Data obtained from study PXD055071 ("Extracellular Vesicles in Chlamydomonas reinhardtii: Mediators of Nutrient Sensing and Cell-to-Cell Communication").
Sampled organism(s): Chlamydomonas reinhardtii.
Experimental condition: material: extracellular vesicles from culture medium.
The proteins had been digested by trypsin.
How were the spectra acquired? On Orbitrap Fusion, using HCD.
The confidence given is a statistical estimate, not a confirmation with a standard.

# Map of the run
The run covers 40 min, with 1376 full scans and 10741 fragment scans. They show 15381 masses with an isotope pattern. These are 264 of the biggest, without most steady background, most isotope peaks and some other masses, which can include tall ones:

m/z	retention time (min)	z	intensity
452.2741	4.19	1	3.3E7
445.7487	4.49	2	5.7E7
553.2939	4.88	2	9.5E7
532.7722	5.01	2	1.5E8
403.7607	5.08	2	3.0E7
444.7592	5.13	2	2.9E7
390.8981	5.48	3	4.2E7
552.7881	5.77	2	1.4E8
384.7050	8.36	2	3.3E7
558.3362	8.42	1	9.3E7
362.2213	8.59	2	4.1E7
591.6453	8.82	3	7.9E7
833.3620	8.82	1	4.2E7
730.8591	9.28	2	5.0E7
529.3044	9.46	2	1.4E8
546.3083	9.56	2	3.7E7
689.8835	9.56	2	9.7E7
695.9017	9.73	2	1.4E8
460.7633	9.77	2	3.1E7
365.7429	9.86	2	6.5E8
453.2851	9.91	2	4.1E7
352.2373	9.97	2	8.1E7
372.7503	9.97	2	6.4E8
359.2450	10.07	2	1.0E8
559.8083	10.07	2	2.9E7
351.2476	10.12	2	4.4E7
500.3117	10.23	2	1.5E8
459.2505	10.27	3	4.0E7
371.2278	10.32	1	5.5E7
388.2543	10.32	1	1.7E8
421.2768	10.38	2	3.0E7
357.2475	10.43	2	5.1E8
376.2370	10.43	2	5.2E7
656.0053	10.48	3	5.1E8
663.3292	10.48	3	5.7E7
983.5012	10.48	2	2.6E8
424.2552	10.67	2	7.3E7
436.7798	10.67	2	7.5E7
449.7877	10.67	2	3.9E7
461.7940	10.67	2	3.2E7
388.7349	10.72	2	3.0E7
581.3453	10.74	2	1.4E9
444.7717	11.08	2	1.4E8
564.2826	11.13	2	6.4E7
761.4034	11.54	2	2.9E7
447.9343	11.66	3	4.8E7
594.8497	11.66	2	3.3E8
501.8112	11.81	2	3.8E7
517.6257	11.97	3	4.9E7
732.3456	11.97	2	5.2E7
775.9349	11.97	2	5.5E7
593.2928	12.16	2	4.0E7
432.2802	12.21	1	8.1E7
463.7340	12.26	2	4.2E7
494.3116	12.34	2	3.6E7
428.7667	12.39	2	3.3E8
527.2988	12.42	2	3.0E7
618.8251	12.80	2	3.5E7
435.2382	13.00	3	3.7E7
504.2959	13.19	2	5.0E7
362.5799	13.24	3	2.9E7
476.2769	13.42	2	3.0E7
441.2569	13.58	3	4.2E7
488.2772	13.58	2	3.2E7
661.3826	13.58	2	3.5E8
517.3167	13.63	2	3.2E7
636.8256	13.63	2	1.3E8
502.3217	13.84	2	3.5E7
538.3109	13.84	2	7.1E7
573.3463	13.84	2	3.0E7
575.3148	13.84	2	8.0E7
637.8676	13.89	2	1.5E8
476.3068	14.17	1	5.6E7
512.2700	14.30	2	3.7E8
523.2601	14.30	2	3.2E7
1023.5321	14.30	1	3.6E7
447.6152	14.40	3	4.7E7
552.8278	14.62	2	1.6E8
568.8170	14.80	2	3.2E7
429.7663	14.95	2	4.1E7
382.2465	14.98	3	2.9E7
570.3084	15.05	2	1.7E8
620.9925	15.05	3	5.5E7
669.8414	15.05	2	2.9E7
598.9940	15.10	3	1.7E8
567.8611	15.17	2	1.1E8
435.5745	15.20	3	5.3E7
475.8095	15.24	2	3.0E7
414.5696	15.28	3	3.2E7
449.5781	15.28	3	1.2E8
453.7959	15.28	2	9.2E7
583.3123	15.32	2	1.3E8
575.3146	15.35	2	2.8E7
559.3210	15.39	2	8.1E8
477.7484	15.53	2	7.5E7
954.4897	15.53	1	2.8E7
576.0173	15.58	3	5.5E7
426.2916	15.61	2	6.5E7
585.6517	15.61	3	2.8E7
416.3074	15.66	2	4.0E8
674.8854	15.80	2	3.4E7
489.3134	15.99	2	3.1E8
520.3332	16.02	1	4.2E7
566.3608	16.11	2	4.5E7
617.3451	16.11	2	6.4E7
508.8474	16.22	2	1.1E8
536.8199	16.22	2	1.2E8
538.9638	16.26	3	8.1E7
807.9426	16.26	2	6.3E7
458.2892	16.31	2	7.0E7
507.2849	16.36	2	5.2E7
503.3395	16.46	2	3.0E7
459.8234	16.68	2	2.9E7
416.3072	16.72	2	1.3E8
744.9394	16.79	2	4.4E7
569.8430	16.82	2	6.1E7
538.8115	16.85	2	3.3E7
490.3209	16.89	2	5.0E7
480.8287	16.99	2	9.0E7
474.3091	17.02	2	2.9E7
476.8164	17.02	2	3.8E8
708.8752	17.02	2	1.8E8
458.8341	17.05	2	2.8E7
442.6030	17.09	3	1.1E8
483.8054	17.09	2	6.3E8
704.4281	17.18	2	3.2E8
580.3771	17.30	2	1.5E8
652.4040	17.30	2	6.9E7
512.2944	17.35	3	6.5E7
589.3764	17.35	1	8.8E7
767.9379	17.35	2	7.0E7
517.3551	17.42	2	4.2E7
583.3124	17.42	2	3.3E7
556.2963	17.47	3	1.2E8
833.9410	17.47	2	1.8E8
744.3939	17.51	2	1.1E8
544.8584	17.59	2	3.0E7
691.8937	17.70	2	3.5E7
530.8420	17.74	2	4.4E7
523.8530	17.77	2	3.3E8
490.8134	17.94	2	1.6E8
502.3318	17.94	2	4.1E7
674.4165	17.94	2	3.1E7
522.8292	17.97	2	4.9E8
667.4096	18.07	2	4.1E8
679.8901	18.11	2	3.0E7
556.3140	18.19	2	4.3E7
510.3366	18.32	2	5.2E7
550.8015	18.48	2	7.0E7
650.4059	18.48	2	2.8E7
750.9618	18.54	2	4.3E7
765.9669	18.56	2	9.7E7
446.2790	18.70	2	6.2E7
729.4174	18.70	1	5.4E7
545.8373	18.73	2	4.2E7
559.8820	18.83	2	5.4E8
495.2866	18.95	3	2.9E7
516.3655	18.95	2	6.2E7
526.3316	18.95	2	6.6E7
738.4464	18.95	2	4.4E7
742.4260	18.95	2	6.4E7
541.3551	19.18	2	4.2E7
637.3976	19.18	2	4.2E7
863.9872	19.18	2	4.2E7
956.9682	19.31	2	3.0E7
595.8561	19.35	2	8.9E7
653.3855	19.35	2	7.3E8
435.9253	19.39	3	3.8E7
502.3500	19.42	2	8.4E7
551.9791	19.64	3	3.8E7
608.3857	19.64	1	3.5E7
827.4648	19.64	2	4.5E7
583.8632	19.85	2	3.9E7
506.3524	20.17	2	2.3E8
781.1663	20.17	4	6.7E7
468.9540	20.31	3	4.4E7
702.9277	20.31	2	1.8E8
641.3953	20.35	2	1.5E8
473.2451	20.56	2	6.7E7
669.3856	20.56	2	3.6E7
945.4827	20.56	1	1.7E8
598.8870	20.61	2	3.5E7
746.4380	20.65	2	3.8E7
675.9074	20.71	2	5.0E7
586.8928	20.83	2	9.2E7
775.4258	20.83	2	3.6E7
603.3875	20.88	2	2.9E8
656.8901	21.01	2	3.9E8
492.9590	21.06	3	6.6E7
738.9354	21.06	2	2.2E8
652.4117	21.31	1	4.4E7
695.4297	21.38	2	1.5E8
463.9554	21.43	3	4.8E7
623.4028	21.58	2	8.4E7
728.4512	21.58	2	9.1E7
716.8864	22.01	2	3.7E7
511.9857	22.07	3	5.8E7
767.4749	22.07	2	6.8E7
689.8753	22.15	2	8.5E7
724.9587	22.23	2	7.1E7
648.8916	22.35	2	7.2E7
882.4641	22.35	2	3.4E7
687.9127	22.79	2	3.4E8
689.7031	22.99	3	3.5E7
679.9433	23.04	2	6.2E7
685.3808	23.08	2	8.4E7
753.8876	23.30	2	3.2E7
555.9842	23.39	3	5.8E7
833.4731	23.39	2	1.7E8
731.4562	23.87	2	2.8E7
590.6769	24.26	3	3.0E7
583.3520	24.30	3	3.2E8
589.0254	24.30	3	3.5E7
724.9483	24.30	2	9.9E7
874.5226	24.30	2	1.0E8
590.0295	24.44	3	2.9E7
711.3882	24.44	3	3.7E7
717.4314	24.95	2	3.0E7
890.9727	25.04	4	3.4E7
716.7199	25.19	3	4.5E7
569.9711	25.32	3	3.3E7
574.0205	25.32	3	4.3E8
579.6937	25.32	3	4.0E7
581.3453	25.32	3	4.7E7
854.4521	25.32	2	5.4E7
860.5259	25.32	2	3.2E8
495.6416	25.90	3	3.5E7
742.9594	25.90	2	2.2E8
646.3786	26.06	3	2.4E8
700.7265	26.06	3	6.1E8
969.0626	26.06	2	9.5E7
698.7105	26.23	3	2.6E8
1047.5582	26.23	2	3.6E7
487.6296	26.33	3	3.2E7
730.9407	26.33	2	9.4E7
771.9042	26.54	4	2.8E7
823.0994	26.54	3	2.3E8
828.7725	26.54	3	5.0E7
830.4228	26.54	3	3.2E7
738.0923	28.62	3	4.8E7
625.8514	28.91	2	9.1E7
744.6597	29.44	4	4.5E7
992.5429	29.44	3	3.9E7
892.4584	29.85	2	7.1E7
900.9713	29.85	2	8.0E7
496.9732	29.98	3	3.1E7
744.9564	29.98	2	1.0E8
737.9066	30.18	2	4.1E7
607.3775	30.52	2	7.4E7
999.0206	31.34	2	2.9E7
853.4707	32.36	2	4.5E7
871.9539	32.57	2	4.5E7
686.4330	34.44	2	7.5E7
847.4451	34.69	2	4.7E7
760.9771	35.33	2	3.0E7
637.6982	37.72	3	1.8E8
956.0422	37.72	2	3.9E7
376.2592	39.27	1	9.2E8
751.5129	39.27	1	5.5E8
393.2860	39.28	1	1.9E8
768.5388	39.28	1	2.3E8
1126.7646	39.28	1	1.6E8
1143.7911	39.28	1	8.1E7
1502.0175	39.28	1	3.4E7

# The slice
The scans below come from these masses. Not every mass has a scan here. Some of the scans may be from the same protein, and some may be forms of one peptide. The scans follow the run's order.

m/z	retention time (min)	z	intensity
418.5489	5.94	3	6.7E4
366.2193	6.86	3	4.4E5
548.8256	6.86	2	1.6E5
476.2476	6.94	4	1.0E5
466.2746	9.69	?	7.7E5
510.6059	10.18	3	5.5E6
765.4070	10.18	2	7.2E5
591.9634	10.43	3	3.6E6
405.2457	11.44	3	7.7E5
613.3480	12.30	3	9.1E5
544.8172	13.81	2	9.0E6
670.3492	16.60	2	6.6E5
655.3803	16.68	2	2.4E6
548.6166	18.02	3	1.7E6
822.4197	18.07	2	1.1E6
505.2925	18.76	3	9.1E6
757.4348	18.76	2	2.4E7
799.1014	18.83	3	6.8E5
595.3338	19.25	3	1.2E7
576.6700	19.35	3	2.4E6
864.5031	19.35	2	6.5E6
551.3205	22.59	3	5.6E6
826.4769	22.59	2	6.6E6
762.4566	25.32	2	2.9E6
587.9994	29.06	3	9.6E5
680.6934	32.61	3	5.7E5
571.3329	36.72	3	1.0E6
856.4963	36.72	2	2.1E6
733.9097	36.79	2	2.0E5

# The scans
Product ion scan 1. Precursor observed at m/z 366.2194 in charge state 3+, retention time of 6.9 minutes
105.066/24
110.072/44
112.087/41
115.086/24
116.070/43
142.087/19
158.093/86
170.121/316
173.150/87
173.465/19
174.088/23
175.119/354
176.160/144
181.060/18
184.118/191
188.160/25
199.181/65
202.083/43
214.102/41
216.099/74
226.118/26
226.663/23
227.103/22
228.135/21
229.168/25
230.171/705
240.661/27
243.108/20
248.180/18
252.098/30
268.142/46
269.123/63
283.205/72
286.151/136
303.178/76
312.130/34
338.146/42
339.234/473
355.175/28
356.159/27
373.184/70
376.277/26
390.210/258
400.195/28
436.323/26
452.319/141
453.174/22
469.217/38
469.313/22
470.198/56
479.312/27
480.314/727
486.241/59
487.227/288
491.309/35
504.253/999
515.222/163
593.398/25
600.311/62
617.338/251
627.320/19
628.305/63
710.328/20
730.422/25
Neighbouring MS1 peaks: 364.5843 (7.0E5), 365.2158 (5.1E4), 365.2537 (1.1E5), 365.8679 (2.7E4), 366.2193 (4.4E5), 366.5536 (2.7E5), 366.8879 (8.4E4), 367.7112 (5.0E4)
Ions assigned: {"175.119": "y1", "303.178": "y2", "390.210": "y3", "504.253": "y4", "617.338": "y5", "730.422": "y6", "184.118": "b1^2", "480.314": "b2", "240.661": "b2^2", "593.398": "b3", "158.093": "y1-NH3", "286.151": "y2-NH3", "373.184": "y3-NH3", "486.241": "y4-H2O", "487.227": "y4-NH3", "600.311": "y5-NH3", "339.234": "a1", "452.319": "a2", "174.088": "int NS-CO", "202.083": "int NS", "216.099": "int SQ", "228.135": "int IN", "110.072": "imm H", "112.087": "imm R-NH3", "230.171": "intact tag"}
Assignment: [TMT6plex]-HLINSQR
How sure: 99%
Source protein: Uncharacterized protein (CHLRE_06g295450v5, A8IPI7)

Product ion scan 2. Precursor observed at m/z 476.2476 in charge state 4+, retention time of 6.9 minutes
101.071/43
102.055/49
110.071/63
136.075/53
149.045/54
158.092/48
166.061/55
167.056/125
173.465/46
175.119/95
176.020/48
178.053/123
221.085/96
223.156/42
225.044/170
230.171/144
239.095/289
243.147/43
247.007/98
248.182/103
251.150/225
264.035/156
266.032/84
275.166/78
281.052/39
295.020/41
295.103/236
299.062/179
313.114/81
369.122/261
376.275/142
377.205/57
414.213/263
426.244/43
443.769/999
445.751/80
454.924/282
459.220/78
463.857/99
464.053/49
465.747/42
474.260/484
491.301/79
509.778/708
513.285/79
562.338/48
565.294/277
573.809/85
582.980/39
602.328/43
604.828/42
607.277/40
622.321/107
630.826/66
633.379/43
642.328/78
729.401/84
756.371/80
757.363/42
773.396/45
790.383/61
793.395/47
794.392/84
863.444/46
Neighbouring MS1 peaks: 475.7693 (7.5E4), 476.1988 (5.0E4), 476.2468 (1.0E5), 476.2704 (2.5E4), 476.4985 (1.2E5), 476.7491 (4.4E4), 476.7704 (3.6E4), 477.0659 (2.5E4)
Ions assigned: {"376.275": "y1", "491.301": "y2", "445.751": "y5^2", "474.260": "y6^2", "509.778": "y7^2", "573.809": "y8^2", "602.328": "y9^2", "630.826": "y10^2", "251.150": "b2", "414.213": "b3", "513.285": "b4", "642.328": "b5", "756.371": "b7", "465.747": "y6-NH3^2", "565.294": "y8-NH3^2", "622.321": "y10-NH3^2", "223.156": "a2", "101.071": "imm Q", "102.055": "imm E", "110.071": "imm H", "136.075": "imm Y", "230.171": "intact tag"}
Assignment: LHYVEGGQAGNREDK[TMT6plex]
How sure: 99%
Source protein: 60S ribosomal protein L7 (CHLRE_12g537800v5, A0A2K3D598)

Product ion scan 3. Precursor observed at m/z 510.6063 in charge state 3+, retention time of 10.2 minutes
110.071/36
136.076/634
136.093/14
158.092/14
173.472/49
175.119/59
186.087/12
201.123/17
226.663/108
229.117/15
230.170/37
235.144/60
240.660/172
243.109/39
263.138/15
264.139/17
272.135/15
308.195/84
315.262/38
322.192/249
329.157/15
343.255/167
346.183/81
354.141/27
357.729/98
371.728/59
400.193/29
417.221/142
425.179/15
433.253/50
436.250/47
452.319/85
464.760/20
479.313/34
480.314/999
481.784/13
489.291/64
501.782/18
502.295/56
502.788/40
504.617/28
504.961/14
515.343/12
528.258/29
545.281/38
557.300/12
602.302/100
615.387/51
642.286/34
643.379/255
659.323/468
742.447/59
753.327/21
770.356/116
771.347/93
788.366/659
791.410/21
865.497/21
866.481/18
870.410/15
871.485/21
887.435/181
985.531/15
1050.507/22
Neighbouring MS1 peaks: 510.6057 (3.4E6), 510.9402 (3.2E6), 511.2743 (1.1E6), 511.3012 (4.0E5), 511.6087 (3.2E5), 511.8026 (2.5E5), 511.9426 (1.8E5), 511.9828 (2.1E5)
Ions assigned: {"175.119": "y1", "346.183": "y3", "417.221": "y4", "545.281": "y5", "602.302": "y6", "659.323": "y7", "788.366": "y8", "887.435": "y9", "1050.507": "y10", "343.255": "b1", "480.314": "b2", "240.660": "b2^2", "643.379": "b3", "322.192": "b3^2", "742.447": "b4", "371.728": "b4^2", "871.485": "b5", "436.250": "b5^2", "464.760": "b6^2", "985.531": "b7", "557.300": "b8^2", "158.092": "y1-NH3", "272.135": "y2-NH3", "329.157": "y3-NH3", "400.193": "y4-NH3", "528.258": "y5-NH3", "770.356": "y8-H2O", "771.347": "y8-NH3", "870.410": "y9-NH3", "315.262": "a1", "452.319": "a2", "615.387": "a3", "186.087": "int GQ", "201.123": "int VE-CO", "229.117": "int VE", "235.144": "int YV-CO", "243.109": "int GGQ", "263.138": "int YV", "110.071": "imm H", "136.076": "imm Y", "230.170": "intact tag"}
Assignment: [TMT6plex]-LHYVEGGQAGNR
How sure: 99%
Source protein: 60S ribosomal protein L7 (CHLRE_12g537800v5, A0A2K3D598)

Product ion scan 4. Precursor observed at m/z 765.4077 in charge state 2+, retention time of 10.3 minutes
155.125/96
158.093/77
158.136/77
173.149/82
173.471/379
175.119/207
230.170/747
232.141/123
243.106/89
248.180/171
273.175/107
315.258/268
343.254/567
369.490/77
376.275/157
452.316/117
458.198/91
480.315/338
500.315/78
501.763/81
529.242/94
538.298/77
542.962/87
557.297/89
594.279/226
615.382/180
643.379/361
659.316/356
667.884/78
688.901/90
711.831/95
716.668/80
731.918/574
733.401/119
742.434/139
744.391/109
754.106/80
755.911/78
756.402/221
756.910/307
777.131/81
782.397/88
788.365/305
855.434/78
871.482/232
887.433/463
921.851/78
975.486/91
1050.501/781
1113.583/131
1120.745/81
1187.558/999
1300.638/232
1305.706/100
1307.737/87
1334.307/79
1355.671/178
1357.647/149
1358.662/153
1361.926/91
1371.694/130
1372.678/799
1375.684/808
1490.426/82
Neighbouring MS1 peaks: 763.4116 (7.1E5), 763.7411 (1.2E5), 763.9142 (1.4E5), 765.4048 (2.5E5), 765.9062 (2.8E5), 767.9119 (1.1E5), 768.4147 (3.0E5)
The same neutral mass as scan 3, at another charge and at about the same time. The peaks in common include scan 3's b4, b5, b8^2, y1, y7, y8, y9 and y10.
Ions assigned: {"175.119": "y1", "659.316": "y7", "788.365": "y8", "887.433": "y9", "1050.501": "y10", "1187.558": "y11", "594.279": "y11^2", "343.254": "b1", "480.315": "b2", "643.379": "b3", "742.434": "b4", "871.482": "b5", "1113.583": "b8", "557.297": "b8^2", "1355.671": "b11", "158.093": "y1-NH3", "315.258": "a1", "452.316": "a2", "615.382": "a3", "756.402": "precursor-H2O^2", "243.106": "int GGQ", "529.242": "int HYVE", "230.170": "intact tag", "756.910": "precursor-H2O^2 iso1"}
Assignment: [TMT6plex]-LHYVEGGQAGNR
How sure: 99%
Source protein: 60S ribosomal protein L7 (CHLRE_12g537800v5, A0A2K3D598)

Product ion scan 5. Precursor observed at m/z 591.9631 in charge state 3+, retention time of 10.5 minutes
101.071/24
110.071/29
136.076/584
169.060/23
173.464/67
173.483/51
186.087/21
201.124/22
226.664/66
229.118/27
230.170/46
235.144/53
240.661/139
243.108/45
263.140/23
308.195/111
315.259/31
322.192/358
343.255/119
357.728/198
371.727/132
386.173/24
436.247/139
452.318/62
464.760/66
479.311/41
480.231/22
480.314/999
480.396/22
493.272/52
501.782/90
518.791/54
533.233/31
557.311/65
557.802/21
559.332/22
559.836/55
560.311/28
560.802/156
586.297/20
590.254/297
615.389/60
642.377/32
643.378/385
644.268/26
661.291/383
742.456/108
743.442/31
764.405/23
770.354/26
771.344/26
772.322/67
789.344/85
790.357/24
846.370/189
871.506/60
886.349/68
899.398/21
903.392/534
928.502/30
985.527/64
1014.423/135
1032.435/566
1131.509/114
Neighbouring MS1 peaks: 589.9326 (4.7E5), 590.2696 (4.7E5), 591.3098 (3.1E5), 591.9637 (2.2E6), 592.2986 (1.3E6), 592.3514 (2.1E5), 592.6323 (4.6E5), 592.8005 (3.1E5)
Relative to scan 4, this peptide measures about 244.07 Da heavier. The peaks in common include that scan's b1, b2 and b3. Shifted by that mass: scan 4's y7 to 903.392 (y9 here), y8 to 1032.435 (y10 here), y9 to 1131.509 (y11 here).
Ions assigned: {"533.233": "y4", "590.254": "y5", "661.291": "y6", "789.344": "y7", "846.370": "y8", "903.392": "y9", "1032.435": "y10", "1131.509": "y11", "343.255": "b1", "480.314": "b2", "240.661": "b2^2", "643.378": "b3", "322.192": "b3^2", "371.727": "b4^2", "436.247": "b5^2", "928.502": "b6", "464.760": "b6^2", "985.527": "b7", "493.272": "b7^2", "644.268": "y6-NH3", "771.344": "y7-H2O", "772.322": "y7-NH3", "386.173": "y7-H2O^2", "1014.423": "y10-H2O", "315.259": "a1", "452.318": "a2", "615.389": "a3", "186.087": "int GQ", "201.124": "int VE-CO", "229.118": "int VE", "235.144": "int YV-CO", "243.108": "int GGQ", "263.140": "int YV", "101.071": "imm Q", "110.071": "imm H", "136.076": "imm Y", "230.170": "intact tag"}
Assignment: [TMT6plex]-LHYVEGGQAGNRED
How sure: 99%
Source protein: 60S ribosomal protein L7 (CHLRE_12g537800v5, A0A2K3D598)

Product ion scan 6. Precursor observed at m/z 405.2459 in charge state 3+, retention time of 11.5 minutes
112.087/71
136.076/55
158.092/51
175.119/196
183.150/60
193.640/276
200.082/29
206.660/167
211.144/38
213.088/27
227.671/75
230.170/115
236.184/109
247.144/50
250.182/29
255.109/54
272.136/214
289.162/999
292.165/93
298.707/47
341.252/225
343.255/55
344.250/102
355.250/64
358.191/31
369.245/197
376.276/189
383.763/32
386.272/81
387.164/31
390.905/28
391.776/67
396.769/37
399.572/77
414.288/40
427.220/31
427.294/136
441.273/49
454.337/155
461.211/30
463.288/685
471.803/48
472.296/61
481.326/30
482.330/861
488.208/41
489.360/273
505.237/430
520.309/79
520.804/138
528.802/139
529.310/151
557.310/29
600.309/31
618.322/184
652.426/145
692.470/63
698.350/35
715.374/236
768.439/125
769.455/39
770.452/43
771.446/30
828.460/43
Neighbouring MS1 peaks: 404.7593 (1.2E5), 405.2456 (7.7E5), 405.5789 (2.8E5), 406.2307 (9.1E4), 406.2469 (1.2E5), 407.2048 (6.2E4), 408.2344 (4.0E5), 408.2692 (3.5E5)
Ions assigned: {"175.119": "y1", "289.162": "y2", "505.237": "y4", "618.322": "y5", "715.374": "y6", "358.191": "y6^2", "828.460": "y7", "386.272": "b1", "193.640": "b1^2", "250.182": "b2^2", "298.707": "b3^2", "355.250": "b4^2", "463.288": "b6^2", "520.309": "b7^2", "158.092": "y1-NH3", "272.136": "y2-NH3", "387.164": "y3-NH3", "488.208": "y4-NH3", "600.309": "y5-H2O", "698.350": "y6-NH3", "482.330": "b2-NH3", "692.470": "b4-NH3", "396.769": "b5-H2O^2", "399.572": "precursor-NH3^3", "183.150": "int IP-CO", "211.144": "int IP", "427.220": "int PLTD", "112.087": "imm R-NH3", "230.170": "intact tag"}
Assignment: [TMT6plex]-RIPLTDNR
How sure: 99%
Source protein: 60S ribosomal protein L7 (CHLRE_12g537800v5, A0A2K3D598)

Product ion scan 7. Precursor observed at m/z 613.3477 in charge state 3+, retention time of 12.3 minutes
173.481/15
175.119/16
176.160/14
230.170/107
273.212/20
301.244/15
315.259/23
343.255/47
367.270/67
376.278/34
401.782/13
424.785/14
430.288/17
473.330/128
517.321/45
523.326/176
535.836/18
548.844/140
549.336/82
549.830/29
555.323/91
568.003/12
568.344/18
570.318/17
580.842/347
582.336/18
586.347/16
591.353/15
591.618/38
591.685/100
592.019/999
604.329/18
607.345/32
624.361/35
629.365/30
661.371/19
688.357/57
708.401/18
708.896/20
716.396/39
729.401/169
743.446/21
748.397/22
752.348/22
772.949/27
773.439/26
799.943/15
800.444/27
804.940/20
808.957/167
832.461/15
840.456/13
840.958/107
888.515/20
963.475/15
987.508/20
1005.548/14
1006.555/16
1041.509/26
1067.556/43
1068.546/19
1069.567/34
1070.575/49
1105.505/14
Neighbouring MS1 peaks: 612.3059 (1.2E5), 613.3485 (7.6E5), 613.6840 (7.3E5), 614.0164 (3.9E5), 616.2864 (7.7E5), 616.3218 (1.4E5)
Ions assigned: {"376.278": "y1", "367.270": "y2^2", "424.785": "y3^2", "555.323": "y6^2", "661.371": "y8^2", "748.397": "y10^2", "343.255": "b1", "430.288": "b2", "517.321": "b3", "729.401": "b5", "1105.505": "b9", "523.326": "y6-CH4SO^2", "604.329": "y7-NH3^2", "629.365": "y8-CH4SO^2", "716.396": "y10-CH4SO^2", "1041.509": "b9-CH4SO", "315.259": "a1", "592.019": "precursor-CH4SO^3", "607.345": "precursor-H2O^3", "230.170": "intact tag"}
Assignment: [TMT6plex]-LSSPN[Deamidated]GGM[Oxidation]DK[TMT6plex]K[TMT6plex]
How sure: 98%
Source protein: 60S ribosomal protein L7 (CHLRE_12g537800v5, A0A2K3D598)

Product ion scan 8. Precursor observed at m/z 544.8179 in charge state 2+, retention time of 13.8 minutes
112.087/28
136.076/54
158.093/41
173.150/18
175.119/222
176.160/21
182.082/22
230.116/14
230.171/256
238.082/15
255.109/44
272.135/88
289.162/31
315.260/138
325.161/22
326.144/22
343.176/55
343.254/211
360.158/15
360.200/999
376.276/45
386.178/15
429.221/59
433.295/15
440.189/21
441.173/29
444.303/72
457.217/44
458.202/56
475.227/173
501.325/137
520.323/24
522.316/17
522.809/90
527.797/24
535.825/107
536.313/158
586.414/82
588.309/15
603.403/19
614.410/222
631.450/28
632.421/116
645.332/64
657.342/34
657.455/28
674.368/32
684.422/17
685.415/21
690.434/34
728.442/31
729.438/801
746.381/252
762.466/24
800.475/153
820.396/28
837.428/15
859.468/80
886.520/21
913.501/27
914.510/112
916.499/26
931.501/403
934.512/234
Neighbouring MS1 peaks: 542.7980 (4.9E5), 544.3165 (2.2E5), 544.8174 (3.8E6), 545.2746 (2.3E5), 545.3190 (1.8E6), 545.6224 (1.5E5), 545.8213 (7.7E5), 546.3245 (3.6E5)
Ions assigned: {"175.119": "y1", "289.162": "y2", "360.200": "y3", "475.227": "y4", "588.309": "y5", "645.332": "y6", "746.381": "y7", "343.254": "b1", "444.303": "b2", "501.325": "b3", "614.410": "b4", "729.438": "b5", "800.475": "b6", "914.510": "b7", "158.093": "y1-NH3", "272.135": "y2-NH3", "343.176": "y3-NH3", "457.217": "y4-H2O", "458.202": "y4-NH3", "315.260": "a1", "586.414": "a4", "886.520": "a7", "112.087": "imm R-NH3", "230.171": "intact tag"}
Assignment: [TMT6plex]-ITGLN[Deamidated]ANR
How sure: 99%
Source protein: Pherophorin domain-containing protein (CHLRE_17g705500v5, A0A2K3CP83)

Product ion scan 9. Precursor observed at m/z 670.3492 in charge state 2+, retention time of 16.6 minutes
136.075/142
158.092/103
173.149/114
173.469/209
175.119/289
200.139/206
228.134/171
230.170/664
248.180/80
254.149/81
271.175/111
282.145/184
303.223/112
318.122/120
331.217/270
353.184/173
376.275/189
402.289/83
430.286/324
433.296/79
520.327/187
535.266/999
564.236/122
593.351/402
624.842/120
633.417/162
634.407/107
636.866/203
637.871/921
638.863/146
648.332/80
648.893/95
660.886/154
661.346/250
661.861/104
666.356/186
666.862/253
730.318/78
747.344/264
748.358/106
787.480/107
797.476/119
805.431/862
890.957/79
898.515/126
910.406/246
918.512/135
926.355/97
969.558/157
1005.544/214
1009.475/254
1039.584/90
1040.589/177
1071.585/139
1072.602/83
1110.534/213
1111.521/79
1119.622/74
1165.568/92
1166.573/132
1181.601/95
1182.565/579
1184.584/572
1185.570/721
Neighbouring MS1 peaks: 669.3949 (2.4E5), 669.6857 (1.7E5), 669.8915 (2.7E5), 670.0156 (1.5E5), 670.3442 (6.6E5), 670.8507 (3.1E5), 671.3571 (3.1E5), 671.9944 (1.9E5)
Ions assigned: {"175.119": "y1", "535.266": "y4", "747.344": "y6", "910.406": "y7", "1009.475": "y8", "331.217": "b1", "430.286": "b2", "593.351": "b3", "805.431": "b5", "918.512": "b6", "1005.544": "b7", "1165.568": "b8", "158.092": "y1-NH3", "318.122": "y2-NH3", "730.318": "y6-NH3", "303.223": "a1", "402.289": "a2", "661.346": "precursor-H2O^2", "136.075": "imm Y", "230.170": "intact tag", "1166.573": "b8 iso1"}
Assignment: [TMT6plex]-TVYPDLSC[Carbamidomethyl]R
How sure: 99%
Source protein: phenylalanine--tRNA ligase (CHLRE_13g603900v5, A0A2K3D1B0)

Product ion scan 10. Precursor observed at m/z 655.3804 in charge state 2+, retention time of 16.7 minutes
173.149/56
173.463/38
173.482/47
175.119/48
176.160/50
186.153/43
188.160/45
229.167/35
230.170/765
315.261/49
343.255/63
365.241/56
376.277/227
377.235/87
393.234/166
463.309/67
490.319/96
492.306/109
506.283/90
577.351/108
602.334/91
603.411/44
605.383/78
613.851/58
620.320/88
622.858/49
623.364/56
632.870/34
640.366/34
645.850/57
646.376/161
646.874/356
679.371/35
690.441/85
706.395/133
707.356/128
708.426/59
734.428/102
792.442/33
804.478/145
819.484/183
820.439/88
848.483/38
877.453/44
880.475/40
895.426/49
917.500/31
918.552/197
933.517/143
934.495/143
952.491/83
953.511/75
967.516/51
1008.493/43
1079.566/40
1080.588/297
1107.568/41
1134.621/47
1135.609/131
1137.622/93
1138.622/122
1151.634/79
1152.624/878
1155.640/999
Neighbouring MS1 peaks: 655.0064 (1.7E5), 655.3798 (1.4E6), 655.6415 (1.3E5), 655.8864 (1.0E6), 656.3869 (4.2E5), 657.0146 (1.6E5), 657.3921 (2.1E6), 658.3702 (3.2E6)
Ions assigned: {"376.277": "y1", "490.319": "y2", "603.411": "y3", "690.441": "y4", "804.478": "y5", "933.517": "y6", "377.235": "b1", "506.283": "b2", "620.320": "b3", "707.356": "b4", "820.439": "b5", "934.495": "b6", "792.442": "a5", "646.376": "precursor-H2O^2", "646.874": "precursor-NH3^2", "230.170": "intact tag"}
Assignment: [TMT6plex]-FENSINK[TMT6plex]
How sure: 99%
Source protein: Peptidase M11 gametolysin domain-containing protein (CHLRE_06g278164v5, A0A2K3DP22)

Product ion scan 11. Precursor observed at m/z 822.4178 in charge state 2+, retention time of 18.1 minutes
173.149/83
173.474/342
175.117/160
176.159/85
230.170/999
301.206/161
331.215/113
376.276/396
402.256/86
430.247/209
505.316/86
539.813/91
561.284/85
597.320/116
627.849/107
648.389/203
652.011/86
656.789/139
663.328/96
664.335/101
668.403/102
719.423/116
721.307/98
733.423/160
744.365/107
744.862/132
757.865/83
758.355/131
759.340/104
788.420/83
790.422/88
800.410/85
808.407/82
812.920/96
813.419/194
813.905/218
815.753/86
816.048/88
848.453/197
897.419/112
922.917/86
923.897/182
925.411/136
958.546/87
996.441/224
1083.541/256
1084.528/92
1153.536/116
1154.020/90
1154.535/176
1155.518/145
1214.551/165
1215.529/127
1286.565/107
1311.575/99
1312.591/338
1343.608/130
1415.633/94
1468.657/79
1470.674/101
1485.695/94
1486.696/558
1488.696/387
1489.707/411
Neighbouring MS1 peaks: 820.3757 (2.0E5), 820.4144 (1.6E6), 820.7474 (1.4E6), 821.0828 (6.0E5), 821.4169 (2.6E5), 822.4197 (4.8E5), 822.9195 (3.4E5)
Ions assigned: {"376.276": "y1", "648.389": "y4", "719.423": "y5", "1083.541": "y8", "1343.608": "y10", "301.206": "b1", "430.247": "b2", "561.284": "b3", "721.307": "b4", "925.411": "b6", "996.441": "b7", "1154.535": "b9", "402.256": "a2", "813.419": "precursor-H2O^2", "813.905": "precursor-NH3^2", "230.170": "intact tag"}
Assignment: [TMT6plex]-AEMC[Carbamidomethyl]GFASANK[TMT6plex]
How sure: 99%
Source protein: WSC domain-containing protein (CHLRE_10g427800v5, A0A2K3D9L8)

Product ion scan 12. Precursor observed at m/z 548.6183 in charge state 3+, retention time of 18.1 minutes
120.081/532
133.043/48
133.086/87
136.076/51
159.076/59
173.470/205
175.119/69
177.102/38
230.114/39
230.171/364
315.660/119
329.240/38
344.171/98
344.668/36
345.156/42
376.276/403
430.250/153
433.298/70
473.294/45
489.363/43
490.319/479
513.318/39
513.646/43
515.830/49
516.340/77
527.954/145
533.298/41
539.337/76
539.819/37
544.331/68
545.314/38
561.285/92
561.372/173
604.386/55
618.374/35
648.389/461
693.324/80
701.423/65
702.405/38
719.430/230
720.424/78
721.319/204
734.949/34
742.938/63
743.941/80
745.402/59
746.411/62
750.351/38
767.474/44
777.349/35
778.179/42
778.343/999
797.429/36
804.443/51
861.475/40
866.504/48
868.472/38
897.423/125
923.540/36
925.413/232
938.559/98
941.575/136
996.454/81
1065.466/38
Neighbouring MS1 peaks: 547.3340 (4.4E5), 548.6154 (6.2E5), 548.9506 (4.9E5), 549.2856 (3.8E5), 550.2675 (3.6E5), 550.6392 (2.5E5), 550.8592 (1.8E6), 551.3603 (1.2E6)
The same neutral mass as scan 11, in a different charge state and at about the same time. Recurring here: that scan's b2, b4, b6, b7, y1, y4 and y5.
Ions assigned: {"376.276": "y1", "490.319": "y2", "648.389": "y4", "719.430": "y5", "430.250": "b2", "721.319": "b4", "778.343": "b5", "925.413": "b6", "996.454": "b7", "473.294": "y2-NH3", "544.331": "y3-NH3", "702.405": "y5-NH3", "1065.466": "b8-H2O", "533.298": "a3", "693.324": "a4", "750.351": "a5", "897.423": "a6", "159.076": "int AS", "230.114": "int ASA", "120.081": "imm F", "133.043": "imm C(cam)", "230.171": "intact tag"}
Assignment: [TMT6plex]-AEMC[Carbamidomethyl]GFASANK[TMT6plex]
How sure: 90%
Source protein: WSC domain-containing protein (CHLRE_10g427800v5, A0A2K3D9L8)

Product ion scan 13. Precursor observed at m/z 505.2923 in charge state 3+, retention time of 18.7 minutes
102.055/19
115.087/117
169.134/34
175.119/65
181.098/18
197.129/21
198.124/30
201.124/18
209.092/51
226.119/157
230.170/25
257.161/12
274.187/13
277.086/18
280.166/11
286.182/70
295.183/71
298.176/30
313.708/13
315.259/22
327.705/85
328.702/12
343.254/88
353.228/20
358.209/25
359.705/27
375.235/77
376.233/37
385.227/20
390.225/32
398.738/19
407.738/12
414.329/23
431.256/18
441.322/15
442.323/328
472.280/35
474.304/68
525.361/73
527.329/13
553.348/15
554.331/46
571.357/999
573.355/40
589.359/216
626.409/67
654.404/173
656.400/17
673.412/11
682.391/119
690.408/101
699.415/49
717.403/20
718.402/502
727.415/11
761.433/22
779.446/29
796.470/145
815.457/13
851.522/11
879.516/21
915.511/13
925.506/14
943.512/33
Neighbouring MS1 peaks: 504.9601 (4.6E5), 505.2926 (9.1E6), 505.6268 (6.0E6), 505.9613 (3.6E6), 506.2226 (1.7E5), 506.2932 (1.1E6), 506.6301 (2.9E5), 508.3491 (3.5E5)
Ions assigned: {"175.119": "y1", "274.187": "y2", "375.235": "y3", "474.304": "y4", "571.357": "y5", "286.182": "y5^2", "699.415": "y6", "796.470": "y7", "398.738": "y7^2", "925.506": "y8", "343.254": "b1", "442.323": "b2", "589.359": "b3", "718.402": "b4", "815.457": "b5", "943.512": "b6", "257.161": "y2-NH3", "358.209": "y3-NH3", "553.348": "y5-H2O", "554.331": "y5-NH3", "682.391": "y6-NH3", "779.446": "y7-NH3", "390.225": "y7-NH3^2", "525.361": "b3-CH4SO", "654.404": "b4-CH4SO", "879.516": "b6-CH4SO", "315.259": "a1", "414.329": "a2", "690.408": "a4", "169.134": "int PV-CO", "197.129": "int PV", "198.124": "int PQ-CO", "201.124": "int VT", "226.119": "int PQ", "277.086": "int M[Oxidation]E", "280.166": "int PVT-H2O", "298.176": "int PVT", "102.055": "imm E", "230.170": "intact tag"}
Assignment: [TMT6plex]-LVM[Oxidation]EPQPVTVR
How sure: 99%
Source protein: Pherophorin domain-containing protein (CHLRE_17g705500v5, A0A2K3CP83)

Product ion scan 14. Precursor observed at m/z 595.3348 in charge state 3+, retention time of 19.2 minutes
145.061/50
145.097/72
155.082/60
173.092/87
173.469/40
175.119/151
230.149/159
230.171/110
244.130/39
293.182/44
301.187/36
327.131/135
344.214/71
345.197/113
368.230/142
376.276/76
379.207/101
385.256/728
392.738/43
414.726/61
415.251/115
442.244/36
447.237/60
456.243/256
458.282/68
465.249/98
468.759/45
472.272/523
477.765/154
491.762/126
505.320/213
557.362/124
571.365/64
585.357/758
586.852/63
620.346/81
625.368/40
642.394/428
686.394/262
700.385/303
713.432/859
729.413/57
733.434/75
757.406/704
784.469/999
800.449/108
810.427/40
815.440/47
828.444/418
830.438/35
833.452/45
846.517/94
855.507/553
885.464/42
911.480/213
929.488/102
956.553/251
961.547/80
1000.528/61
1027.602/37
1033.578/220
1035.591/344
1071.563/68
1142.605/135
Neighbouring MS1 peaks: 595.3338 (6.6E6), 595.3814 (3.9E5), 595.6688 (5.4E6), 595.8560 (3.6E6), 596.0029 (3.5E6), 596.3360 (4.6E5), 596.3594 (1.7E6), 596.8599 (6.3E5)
Ions assigned: none made
Assignment: no peptide assigned

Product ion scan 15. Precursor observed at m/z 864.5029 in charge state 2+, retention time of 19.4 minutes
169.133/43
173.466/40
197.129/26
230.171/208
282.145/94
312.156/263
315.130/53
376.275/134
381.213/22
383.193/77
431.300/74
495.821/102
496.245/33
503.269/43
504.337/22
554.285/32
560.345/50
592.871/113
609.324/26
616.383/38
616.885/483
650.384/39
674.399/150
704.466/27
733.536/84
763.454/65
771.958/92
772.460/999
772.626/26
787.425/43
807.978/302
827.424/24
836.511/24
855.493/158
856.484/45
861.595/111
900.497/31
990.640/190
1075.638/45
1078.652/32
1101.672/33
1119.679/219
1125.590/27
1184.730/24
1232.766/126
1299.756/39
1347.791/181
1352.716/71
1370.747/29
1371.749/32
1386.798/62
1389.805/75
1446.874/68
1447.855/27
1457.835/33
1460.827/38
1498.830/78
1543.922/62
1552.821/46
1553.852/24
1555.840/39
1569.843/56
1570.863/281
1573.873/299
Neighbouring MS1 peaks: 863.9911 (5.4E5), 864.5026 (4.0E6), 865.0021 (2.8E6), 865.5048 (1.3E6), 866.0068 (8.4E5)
Ions assigned: {"376.275": "y1", "733.536": "y2", "861.595": "y3", "990.640": "y4", "1119.679": "y5", "560.345": "y5^2", "1232.766": "y6", "616.885": "y6^2", "1347.791": "y7", "674.399": "y7^2", "1446.874": "y8", "1543.922": "y9", "772.460": "y9^2", "807.978": "y10^2", "282.145": "b3", "381.213": "b4", "496.245": "b5", "609.324": "b6", "1352.716": "b10", "1101.672": "y5-H2O", "763.454": "y9-H2O^2", "855.493": "precursor-H2O^2", "169.133": "int PV-CO", "197.129": "int PV", "312.156": "int PVD", "383.193": "int APVD", "554.285": "int PVDLE", "230.171": "intact tag"}
Assignment: [Acetyl]-AAPVDLEEQK[TMT6plex]K[TMT6plex]
How sure: 99%
Source protein: Vta1/callose synthase N-terminal domain-containing protein (CHLRE_03g145227v5, A0A2K3DVA8)
Probably mixed in: [TMT6plex]-DSAVNAIC[Carbamidomethyl]YGAK[TMT6plex] (2+), giving b3 503.269, y3 504.337, y5 827.424, b7 900.497, y8 1125.590

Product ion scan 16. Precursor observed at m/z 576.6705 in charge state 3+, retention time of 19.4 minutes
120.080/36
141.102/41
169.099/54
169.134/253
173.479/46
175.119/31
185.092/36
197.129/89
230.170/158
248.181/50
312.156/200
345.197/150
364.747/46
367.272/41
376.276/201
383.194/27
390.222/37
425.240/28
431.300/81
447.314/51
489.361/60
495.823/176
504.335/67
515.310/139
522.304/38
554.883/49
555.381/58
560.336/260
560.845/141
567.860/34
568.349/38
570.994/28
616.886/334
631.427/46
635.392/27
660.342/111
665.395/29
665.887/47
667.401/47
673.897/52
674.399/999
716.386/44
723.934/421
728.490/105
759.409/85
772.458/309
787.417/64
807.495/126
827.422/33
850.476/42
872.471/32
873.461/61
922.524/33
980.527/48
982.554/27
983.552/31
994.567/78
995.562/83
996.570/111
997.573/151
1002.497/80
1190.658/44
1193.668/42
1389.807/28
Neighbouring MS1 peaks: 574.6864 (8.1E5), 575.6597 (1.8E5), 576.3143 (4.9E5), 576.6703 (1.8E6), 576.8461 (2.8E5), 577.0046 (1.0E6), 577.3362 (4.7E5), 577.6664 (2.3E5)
The same neutral mass as scan 15, in a different charge state and at about the same time. Shared peaks include that scan's y1, y6^2, y7^2 and y9^2.
Ions assigned: {"376.276": "y1", "367.272": "y2^2", "431.300": "y3^2", "495.823": "y4^2", "616.886": "y6^2", "674.399": "y7^2", "723.934": "y8^2", "772.458": "y9^2", "515.310": "y9^3", "185.092": "b2", "665.395": "y7-H2O^2", "665.887": "y7-NH3^2", "570.994": "precursor-NH3^3", "141.102": "int AP-CO", "169.099": "int AP", "169.134": "int PV-CO", "197.129": "int PV", "312.156": "int PVD", "383.194": "int APVD", "425.240": "int PVDL", "230.170": "intact tag"}
Assignment: [Acetyl]-AAPVDLEEQK[TMT6plex]K[TMT6plex]
How sure: 99%
Source protein: Vta1/callose synthase N-terminal domain-containing protein (CHLRE_03g145227v5, A0A2K3DVA8)

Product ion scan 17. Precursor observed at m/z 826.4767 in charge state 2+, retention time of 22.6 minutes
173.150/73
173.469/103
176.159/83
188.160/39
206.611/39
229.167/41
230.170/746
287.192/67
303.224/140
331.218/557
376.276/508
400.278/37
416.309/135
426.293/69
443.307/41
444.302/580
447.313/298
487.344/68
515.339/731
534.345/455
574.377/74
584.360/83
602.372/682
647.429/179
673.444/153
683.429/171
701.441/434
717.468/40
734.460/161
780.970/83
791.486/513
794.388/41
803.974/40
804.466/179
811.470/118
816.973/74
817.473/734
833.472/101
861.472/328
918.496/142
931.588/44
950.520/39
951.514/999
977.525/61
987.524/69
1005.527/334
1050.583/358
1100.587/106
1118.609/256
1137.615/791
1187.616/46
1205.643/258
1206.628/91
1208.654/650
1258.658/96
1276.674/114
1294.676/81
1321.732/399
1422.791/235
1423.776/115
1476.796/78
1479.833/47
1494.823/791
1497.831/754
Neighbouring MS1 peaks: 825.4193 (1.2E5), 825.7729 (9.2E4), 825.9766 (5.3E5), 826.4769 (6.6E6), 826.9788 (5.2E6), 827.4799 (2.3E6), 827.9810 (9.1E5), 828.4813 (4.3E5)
Ions assigned: {"376.276": "y1", "447.313": "y2", "534.345": "y3", "647.429": "y4", "734.460": "y5", "791.486": "y6", "951.514": "y7", "1050.583": "y8", "1137.615": "y9", "1208.654": "y10", "1321.732": "y11", "331.218": "b1", "444.302": "b2", "515.339": "b3", "602.372": "b4", "701.441": "b5", "861.472": "b6", "918.496": "b7", "1005.527": "b8", "1118.609": "b9", "1205.643": "b10", "1276.674": "b11", "426.293": "b2-H2O", "584.360": "b4-H2O", "683.429": "b5-H2O", "1258.658": "b11-H2O", "303.224": "a1", "416.309": "a2", "487.344": "a3", "574.377": "a4", "673.444": "a5", "833.472": "a6", "977.525": "a8", "817.473": "precursor-H2O^2", "230.170": "intact tag"}
Assignment: [TMT6plex]-TLASVC[Carbamidomethyl]GSLSAK[TMT6plex]
How sure: 99%
Source protein: Pherophorin domain-containing protein (CHLRE_17g705500v5, A0A2K3CP83)

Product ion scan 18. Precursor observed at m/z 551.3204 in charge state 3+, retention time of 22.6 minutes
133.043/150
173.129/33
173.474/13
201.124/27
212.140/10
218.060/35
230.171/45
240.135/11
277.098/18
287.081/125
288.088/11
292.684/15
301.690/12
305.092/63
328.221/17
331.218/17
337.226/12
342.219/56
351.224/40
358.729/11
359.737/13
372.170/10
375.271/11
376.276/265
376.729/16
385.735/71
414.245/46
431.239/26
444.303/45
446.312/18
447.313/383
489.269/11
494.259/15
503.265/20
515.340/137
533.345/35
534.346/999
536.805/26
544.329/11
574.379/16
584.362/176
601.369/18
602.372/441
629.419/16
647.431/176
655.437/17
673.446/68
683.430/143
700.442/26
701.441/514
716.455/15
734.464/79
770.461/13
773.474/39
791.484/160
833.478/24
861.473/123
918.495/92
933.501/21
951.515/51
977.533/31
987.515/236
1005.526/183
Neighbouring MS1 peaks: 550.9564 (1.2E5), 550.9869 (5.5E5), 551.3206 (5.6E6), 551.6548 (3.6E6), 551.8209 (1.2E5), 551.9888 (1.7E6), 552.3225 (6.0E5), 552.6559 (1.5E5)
The same neutral mass as scan 17, in a different charge state and at about the same time. The peaks in common include scan 17's b8, y1, y2, y3, y4, y5, y6 and y7.
Ions assigned: {"376.276": "y1", "447.313": "y2", "534.346": "y3", "647.431": "y4", "734.464": "y5", "791.484": "y6", "951.515": "y7", "331.218": "b1", "444.303": "b2", "515.340": "b3", "602.372": "b4", "701.441": "b5", "861.473": "b6", "918.495": "b7", "1005.526": "b8", "629.419": "y4-H2O", "716.455": "y5-H2O", "358.729": "y5-H2O^2", "773.474": "y6-H2O", "933.501": "y7-H2O", "584.362": "b4-H2O", "683.430": "b5-H2O", "987.515": "b8-H2O", "574.379": "a4", "673.446": "a5", "833.478": "a6", "977.533": "a8", "173.129": "int SL-CO", "201.124": "int SL", "218.060": "int C[Carbamidomethyl]G", "287.081": "int C[Carbamidomethyl]GS-H2O", "305.092": "int C[Carbamidomethyl]GS", "133.043": "imm C(cam)", "230.171": "intact tag"}
Assignment: [TMT6plex]-TLASVC[Carbamidomethyl]GSLSAK[TMT6plex]
How sure: 99%
Source protein: Pherophorin domain-containing protein (CHLRE_17g705500v5, A0A2K3CP83)

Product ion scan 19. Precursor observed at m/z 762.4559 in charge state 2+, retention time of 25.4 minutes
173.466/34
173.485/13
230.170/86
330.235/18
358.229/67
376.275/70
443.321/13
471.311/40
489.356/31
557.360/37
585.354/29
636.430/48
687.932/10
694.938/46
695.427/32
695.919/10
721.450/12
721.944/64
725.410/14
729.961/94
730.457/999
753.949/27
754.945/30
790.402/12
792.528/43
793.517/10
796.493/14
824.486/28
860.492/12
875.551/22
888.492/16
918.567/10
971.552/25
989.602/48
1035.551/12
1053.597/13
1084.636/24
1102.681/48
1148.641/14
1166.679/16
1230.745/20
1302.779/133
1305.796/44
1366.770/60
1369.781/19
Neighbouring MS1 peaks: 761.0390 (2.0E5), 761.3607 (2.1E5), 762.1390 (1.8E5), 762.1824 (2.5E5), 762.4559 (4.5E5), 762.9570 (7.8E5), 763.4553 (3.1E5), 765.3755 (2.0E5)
Ions assigned: {"376.275": "y1", "489.356": "y2", "636.430": "y3", "792.528": "y5", "1053.597": "y7", "1166.679": "y8", "358.229": "b1", "471.311": "b2", "585.354": "b3", "888.492": "b6", "1035.551": "b7", "1148.641": "b8", "875.551": "y6-CH4SO", "989.602": "y7-CH4SO", "1102.681": "y8-CH4SO", "725.410": "b5-CH4SO", "824.486": "b6-CH4SO", "971.552": "b7-CH4SO", "1084.636": "b8-CH4SO", "330.235": "a1", "443.321": "a2", "557.360": "a3", "860.492": "a6", "730.457": "precursor-CH4SO^2", "753.949": "precursor-NH3^2", "230.170": "intact tag"}
Assignment: [TMT6plex]-QLNM[Oxidation]GVFLK[TMT6plex]
How sure: 99%
Source protein: 60S ribosomal protein L7 (CHLRE_12g537800v5, A0A2K3D598)

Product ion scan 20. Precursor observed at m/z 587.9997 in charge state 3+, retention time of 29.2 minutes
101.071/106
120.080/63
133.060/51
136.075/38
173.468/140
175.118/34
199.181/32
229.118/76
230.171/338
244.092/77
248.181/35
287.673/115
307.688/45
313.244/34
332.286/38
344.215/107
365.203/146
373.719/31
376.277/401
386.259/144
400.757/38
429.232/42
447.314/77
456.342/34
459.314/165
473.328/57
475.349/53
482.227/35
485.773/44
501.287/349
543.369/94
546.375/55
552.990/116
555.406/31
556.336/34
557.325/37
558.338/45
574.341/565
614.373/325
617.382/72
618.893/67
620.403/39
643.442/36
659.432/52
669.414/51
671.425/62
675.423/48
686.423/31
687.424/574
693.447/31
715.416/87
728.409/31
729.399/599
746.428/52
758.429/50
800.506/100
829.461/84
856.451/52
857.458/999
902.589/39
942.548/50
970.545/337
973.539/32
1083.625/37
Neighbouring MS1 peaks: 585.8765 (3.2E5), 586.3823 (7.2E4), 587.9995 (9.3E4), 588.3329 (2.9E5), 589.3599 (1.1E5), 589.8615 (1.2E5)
Ions assigned: none made
Assignment: no reliable match

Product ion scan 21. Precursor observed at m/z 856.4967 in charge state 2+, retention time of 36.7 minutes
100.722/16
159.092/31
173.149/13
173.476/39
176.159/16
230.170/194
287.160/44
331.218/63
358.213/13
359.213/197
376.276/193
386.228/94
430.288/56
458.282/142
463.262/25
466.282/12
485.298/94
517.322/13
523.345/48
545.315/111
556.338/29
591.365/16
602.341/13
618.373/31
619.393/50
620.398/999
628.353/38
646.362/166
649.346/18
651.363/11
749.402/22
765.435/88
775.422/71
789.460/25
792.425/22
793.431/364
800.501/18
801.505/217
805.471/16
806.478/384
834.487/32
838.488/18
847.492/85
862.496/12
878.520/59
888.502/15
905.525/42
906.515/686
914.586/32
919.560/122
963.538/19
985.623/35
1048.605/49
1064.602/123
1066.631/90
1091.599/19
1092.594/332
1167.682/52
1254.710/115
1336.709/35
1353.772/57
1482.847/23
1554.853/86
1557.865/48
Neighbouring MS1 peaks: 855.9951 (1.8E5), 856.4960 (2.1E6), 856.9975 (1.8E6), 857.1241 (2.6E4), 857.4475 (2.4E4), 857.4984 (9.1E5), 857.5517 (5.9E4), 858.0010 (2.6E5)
Ions assigned: {"376.276": "y1", "523.345": "y2", "620.398": "y3", "806.478": "y4", "919.560": "y5", "1066.631": "y6", "1167.682": "y7", "1254.710": "y8", "1353.772": "y9", "359.213": "b1", "458.282": "b2", "545.315": "b3", "646.362": "b4", "793.431": "b5", "906.515": "b6", "1092.594": "b7", "1336.709": "b9", "628.353": "b4-H2O", "775.422": "b5-H2O", "888.502": "b6-H2O", "331.218": "a1", "430.288": "a2", "517.322": "a3", "765.435": "a5", "878.520": "a6", "1064.602": "a7", "847.492": "precursor-H2O^2", "159.092": "imm W", "230.170": "intact tag"}
Assignment: [TMT6plex]-EVSTFLWPFK[TMT6plex]
How sure: 99%
Source protein: 60S ribosomal protein L7 (CHLRE_12g537800v5, A0A2K3D598)

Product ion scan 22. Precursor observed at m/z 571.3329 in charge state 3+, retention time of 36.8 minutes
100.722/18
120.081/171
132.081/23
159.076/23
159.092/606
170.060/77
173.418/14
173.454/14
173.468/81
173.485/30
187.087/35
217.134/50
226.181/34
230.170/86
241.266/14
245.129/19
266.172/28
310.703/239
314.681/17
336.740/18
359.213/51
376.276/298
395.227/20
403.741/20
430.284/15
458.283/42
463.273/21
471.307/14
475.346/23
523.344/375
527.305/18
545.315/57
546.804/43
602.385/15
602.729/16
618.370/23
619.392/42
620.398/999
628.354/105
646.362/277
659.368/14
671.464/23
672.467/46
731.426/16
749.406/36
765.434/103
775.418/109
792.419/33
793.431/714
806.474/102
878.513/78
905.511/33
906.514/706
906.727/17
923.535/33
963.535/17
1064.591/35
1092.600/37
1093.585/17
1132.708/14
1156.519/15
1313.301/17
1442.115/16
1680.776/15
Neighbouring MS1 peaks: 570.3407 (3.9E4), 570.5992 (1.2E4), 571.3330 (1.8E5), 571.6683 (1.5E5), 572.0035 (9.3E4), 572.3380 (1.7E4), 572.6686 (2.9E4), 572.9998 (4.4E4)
Same neutral mass as scan 21, at another charge and at about the same time. Shared peaks include scan 21's b4, b5, b6, b7, y1, y2, y3 and y4.
Ions assigned: {"376.276": "y1", "523.344": "y2", "620.398": "y3", "310.703": "y3^2", "806.474": "y4", "403.741": "y4^2", "359.213": "b1", "458.283": "b2", "545.315": "b3", "646.362": "b4", "793.431": "b5", "906.514": "b6", "1092.600": "b7", "602.385": "y3-H2O", "395.227": "y4-NH3^2", "527.305": "b3-H2O", "628.354": "b4-H2O", "775.418": "b5-H2O", "430.284": "a2", "618.370": "a4", "765.434": "a5", "217.134": "int PF-CO", "245.129": "int PF", "120.081": "imm F", "159.092": "imm W", "230.170": "intact tag"}
Assignment: [TMT6plex]-EVSTFLWPFK[TMT6plex]
How sure: 99%
Source protein: 60S ribosomal protein L7 (CHLRE_12g537800v5, A0A2K3D598)

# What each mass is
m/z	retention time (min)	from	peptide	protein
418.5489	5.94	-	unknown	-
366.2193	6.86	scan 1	[TMT6plex]-HLINSQR	Uncharacterized protein (A8IPI7)
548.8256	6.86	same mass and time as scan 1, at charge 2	[TMT6plex]-HLINSQR	Uncharacterized protein (A8IPI7)
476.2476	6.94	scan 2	LHYVEGGQAGNREDK[TMT6plex]	60S ribosomal protein L7 (A0A2K3D598)
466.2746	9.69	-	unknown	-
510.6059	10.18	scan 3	[TMT6plex]-LHYVEGGQAGNR	60S ribosomal protein L7 (A0A2K3D598)
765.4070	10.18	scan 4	[TMT6plex]-LHYVEGGQAGNR	60S ribosomal protein L7 (A0A2K3D598)
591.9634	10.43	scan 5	[TMT6plex]-LHYVEGGQAGNRED	60S ribosomal protein L7 (A0A2K3D598)
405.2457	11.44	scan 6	[TMT6plex]-RIPLTDNR	60S ribosomal protein L7 (A0A2K3D598)
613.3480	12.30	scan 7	[TMT6plex]-LSSPN[Deamidated]GGM[Oxidation]DK[TMT6plex]K[TMT6plex]	60S ribosomal protein L7 (A0A2K3D598)
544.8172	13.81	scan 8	[TMT6plex]-ITGLN[Deamidated]ANR	Pherophorin domain-containing protein (A0A2K3CP83)
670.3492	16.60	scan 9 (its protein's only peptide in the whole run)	[TMT6plex]-TVYPDLSC[Carbamidomethyl]R	phenylalanine--tRNA ligase (A0A2K3D1B0) (rests on one peptide)
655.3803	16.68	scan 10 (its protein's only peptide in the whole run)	[TMT6plex]-FENSINK[TMT6plex]	Peptidase M11 gametolysin domain-containing protein (A0A2K3DP22) (rests on one peptide)
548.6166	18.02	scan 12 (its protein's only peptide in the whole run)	[TMT6plex]-AEMC[Carbamidomethyl]GFASANK[TMT6plex]	WSC domain-containing protein (A0A2K3D9L8) (rests on one peptide)
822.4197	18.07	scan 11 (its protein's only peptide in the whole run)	[TMT6plex]-AEMC[Carbamidomethyl]GFASANK[TMT6plex]	WSC domain-containing protein (A0A2K3D9L8) (rests on one peptide)
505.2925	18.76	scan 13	[TMT6plex]-LVM[Oxidation]EPQPVTVR	Pherophorin domain-containing protein (A0A2K3CP83)
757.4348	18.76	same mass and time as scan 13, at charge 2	[TMT6plex]-LVM[Oxidation]EPQPVTVR	Pherophorin domain-containing protein (A0A2K3CP83)
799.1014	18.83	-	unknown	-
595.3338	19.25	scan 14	unknown	-
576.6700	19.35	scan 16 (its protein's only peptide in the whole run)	[Acetyl]-AAPVDLEEQK[TMT6plex]K[TMT6plex]	Vta1/callose synthase N-terminal domain-containing protein (A0A2K3DVA8) (rests on one peptide)
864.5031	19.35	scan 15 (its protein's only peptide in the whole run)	[Acetyl]-AAPVDLEEQK[TMT6plex]K[TMT6plex]	Vta1/callose synthase N-terminal domain-containing protein (A0A2K3DVA8) (rests on one peptide)
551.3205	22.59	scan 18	[TMT6plex]-TLASVC[Carbamidomethyl]GSLSAK[TMT6plex]	Pherophorin domain-containing protein (A0A2K3CP83)
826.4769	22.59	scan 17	[TMT6plex]-TLASVC[Carbamidomethyl]GSLSAK[TMT6plex]	Pherophorin domain-containing protein (A0A2K3CP83)
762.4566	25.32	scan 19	[TMT6plex]-QLNM[Oxidation]GVFLK[TMT6plex]	60S ribosomal protein L7 (A0A2K3D598)
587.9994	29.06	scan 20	unknown	-
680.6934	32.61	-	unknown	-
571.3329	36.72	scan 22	[TMT6plex]-EVSTFLWPFK[TMT6plex]	60S ribosomal protein L7 (A0A2K3D598)
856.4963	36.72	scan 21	[TMT6plex]-EVSTFLWPFK[TMT6plex]	60S ribosomal protein L7 (A0A2K3D598)
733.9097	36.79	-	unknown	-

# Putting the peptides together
- Scans 2, 3, 4, 5, 6, 7, 19, 21 and 22: 7 peptides of 60S ribosomal protein L7 (CHLRE_12g537800v5, A0A2K3D598). These scans cover residues 107-115, 157-164, 194-214 and 216-230 of its 239 residues.
- Scans 8, 13, 17 and 18: 3 peptides of Pherophorin domain-containing protein (CHLRE_17g705500v5, A0A2K3CP83). These scans cover residues 149-156, 584-594 and 851-862 of its 889 residues.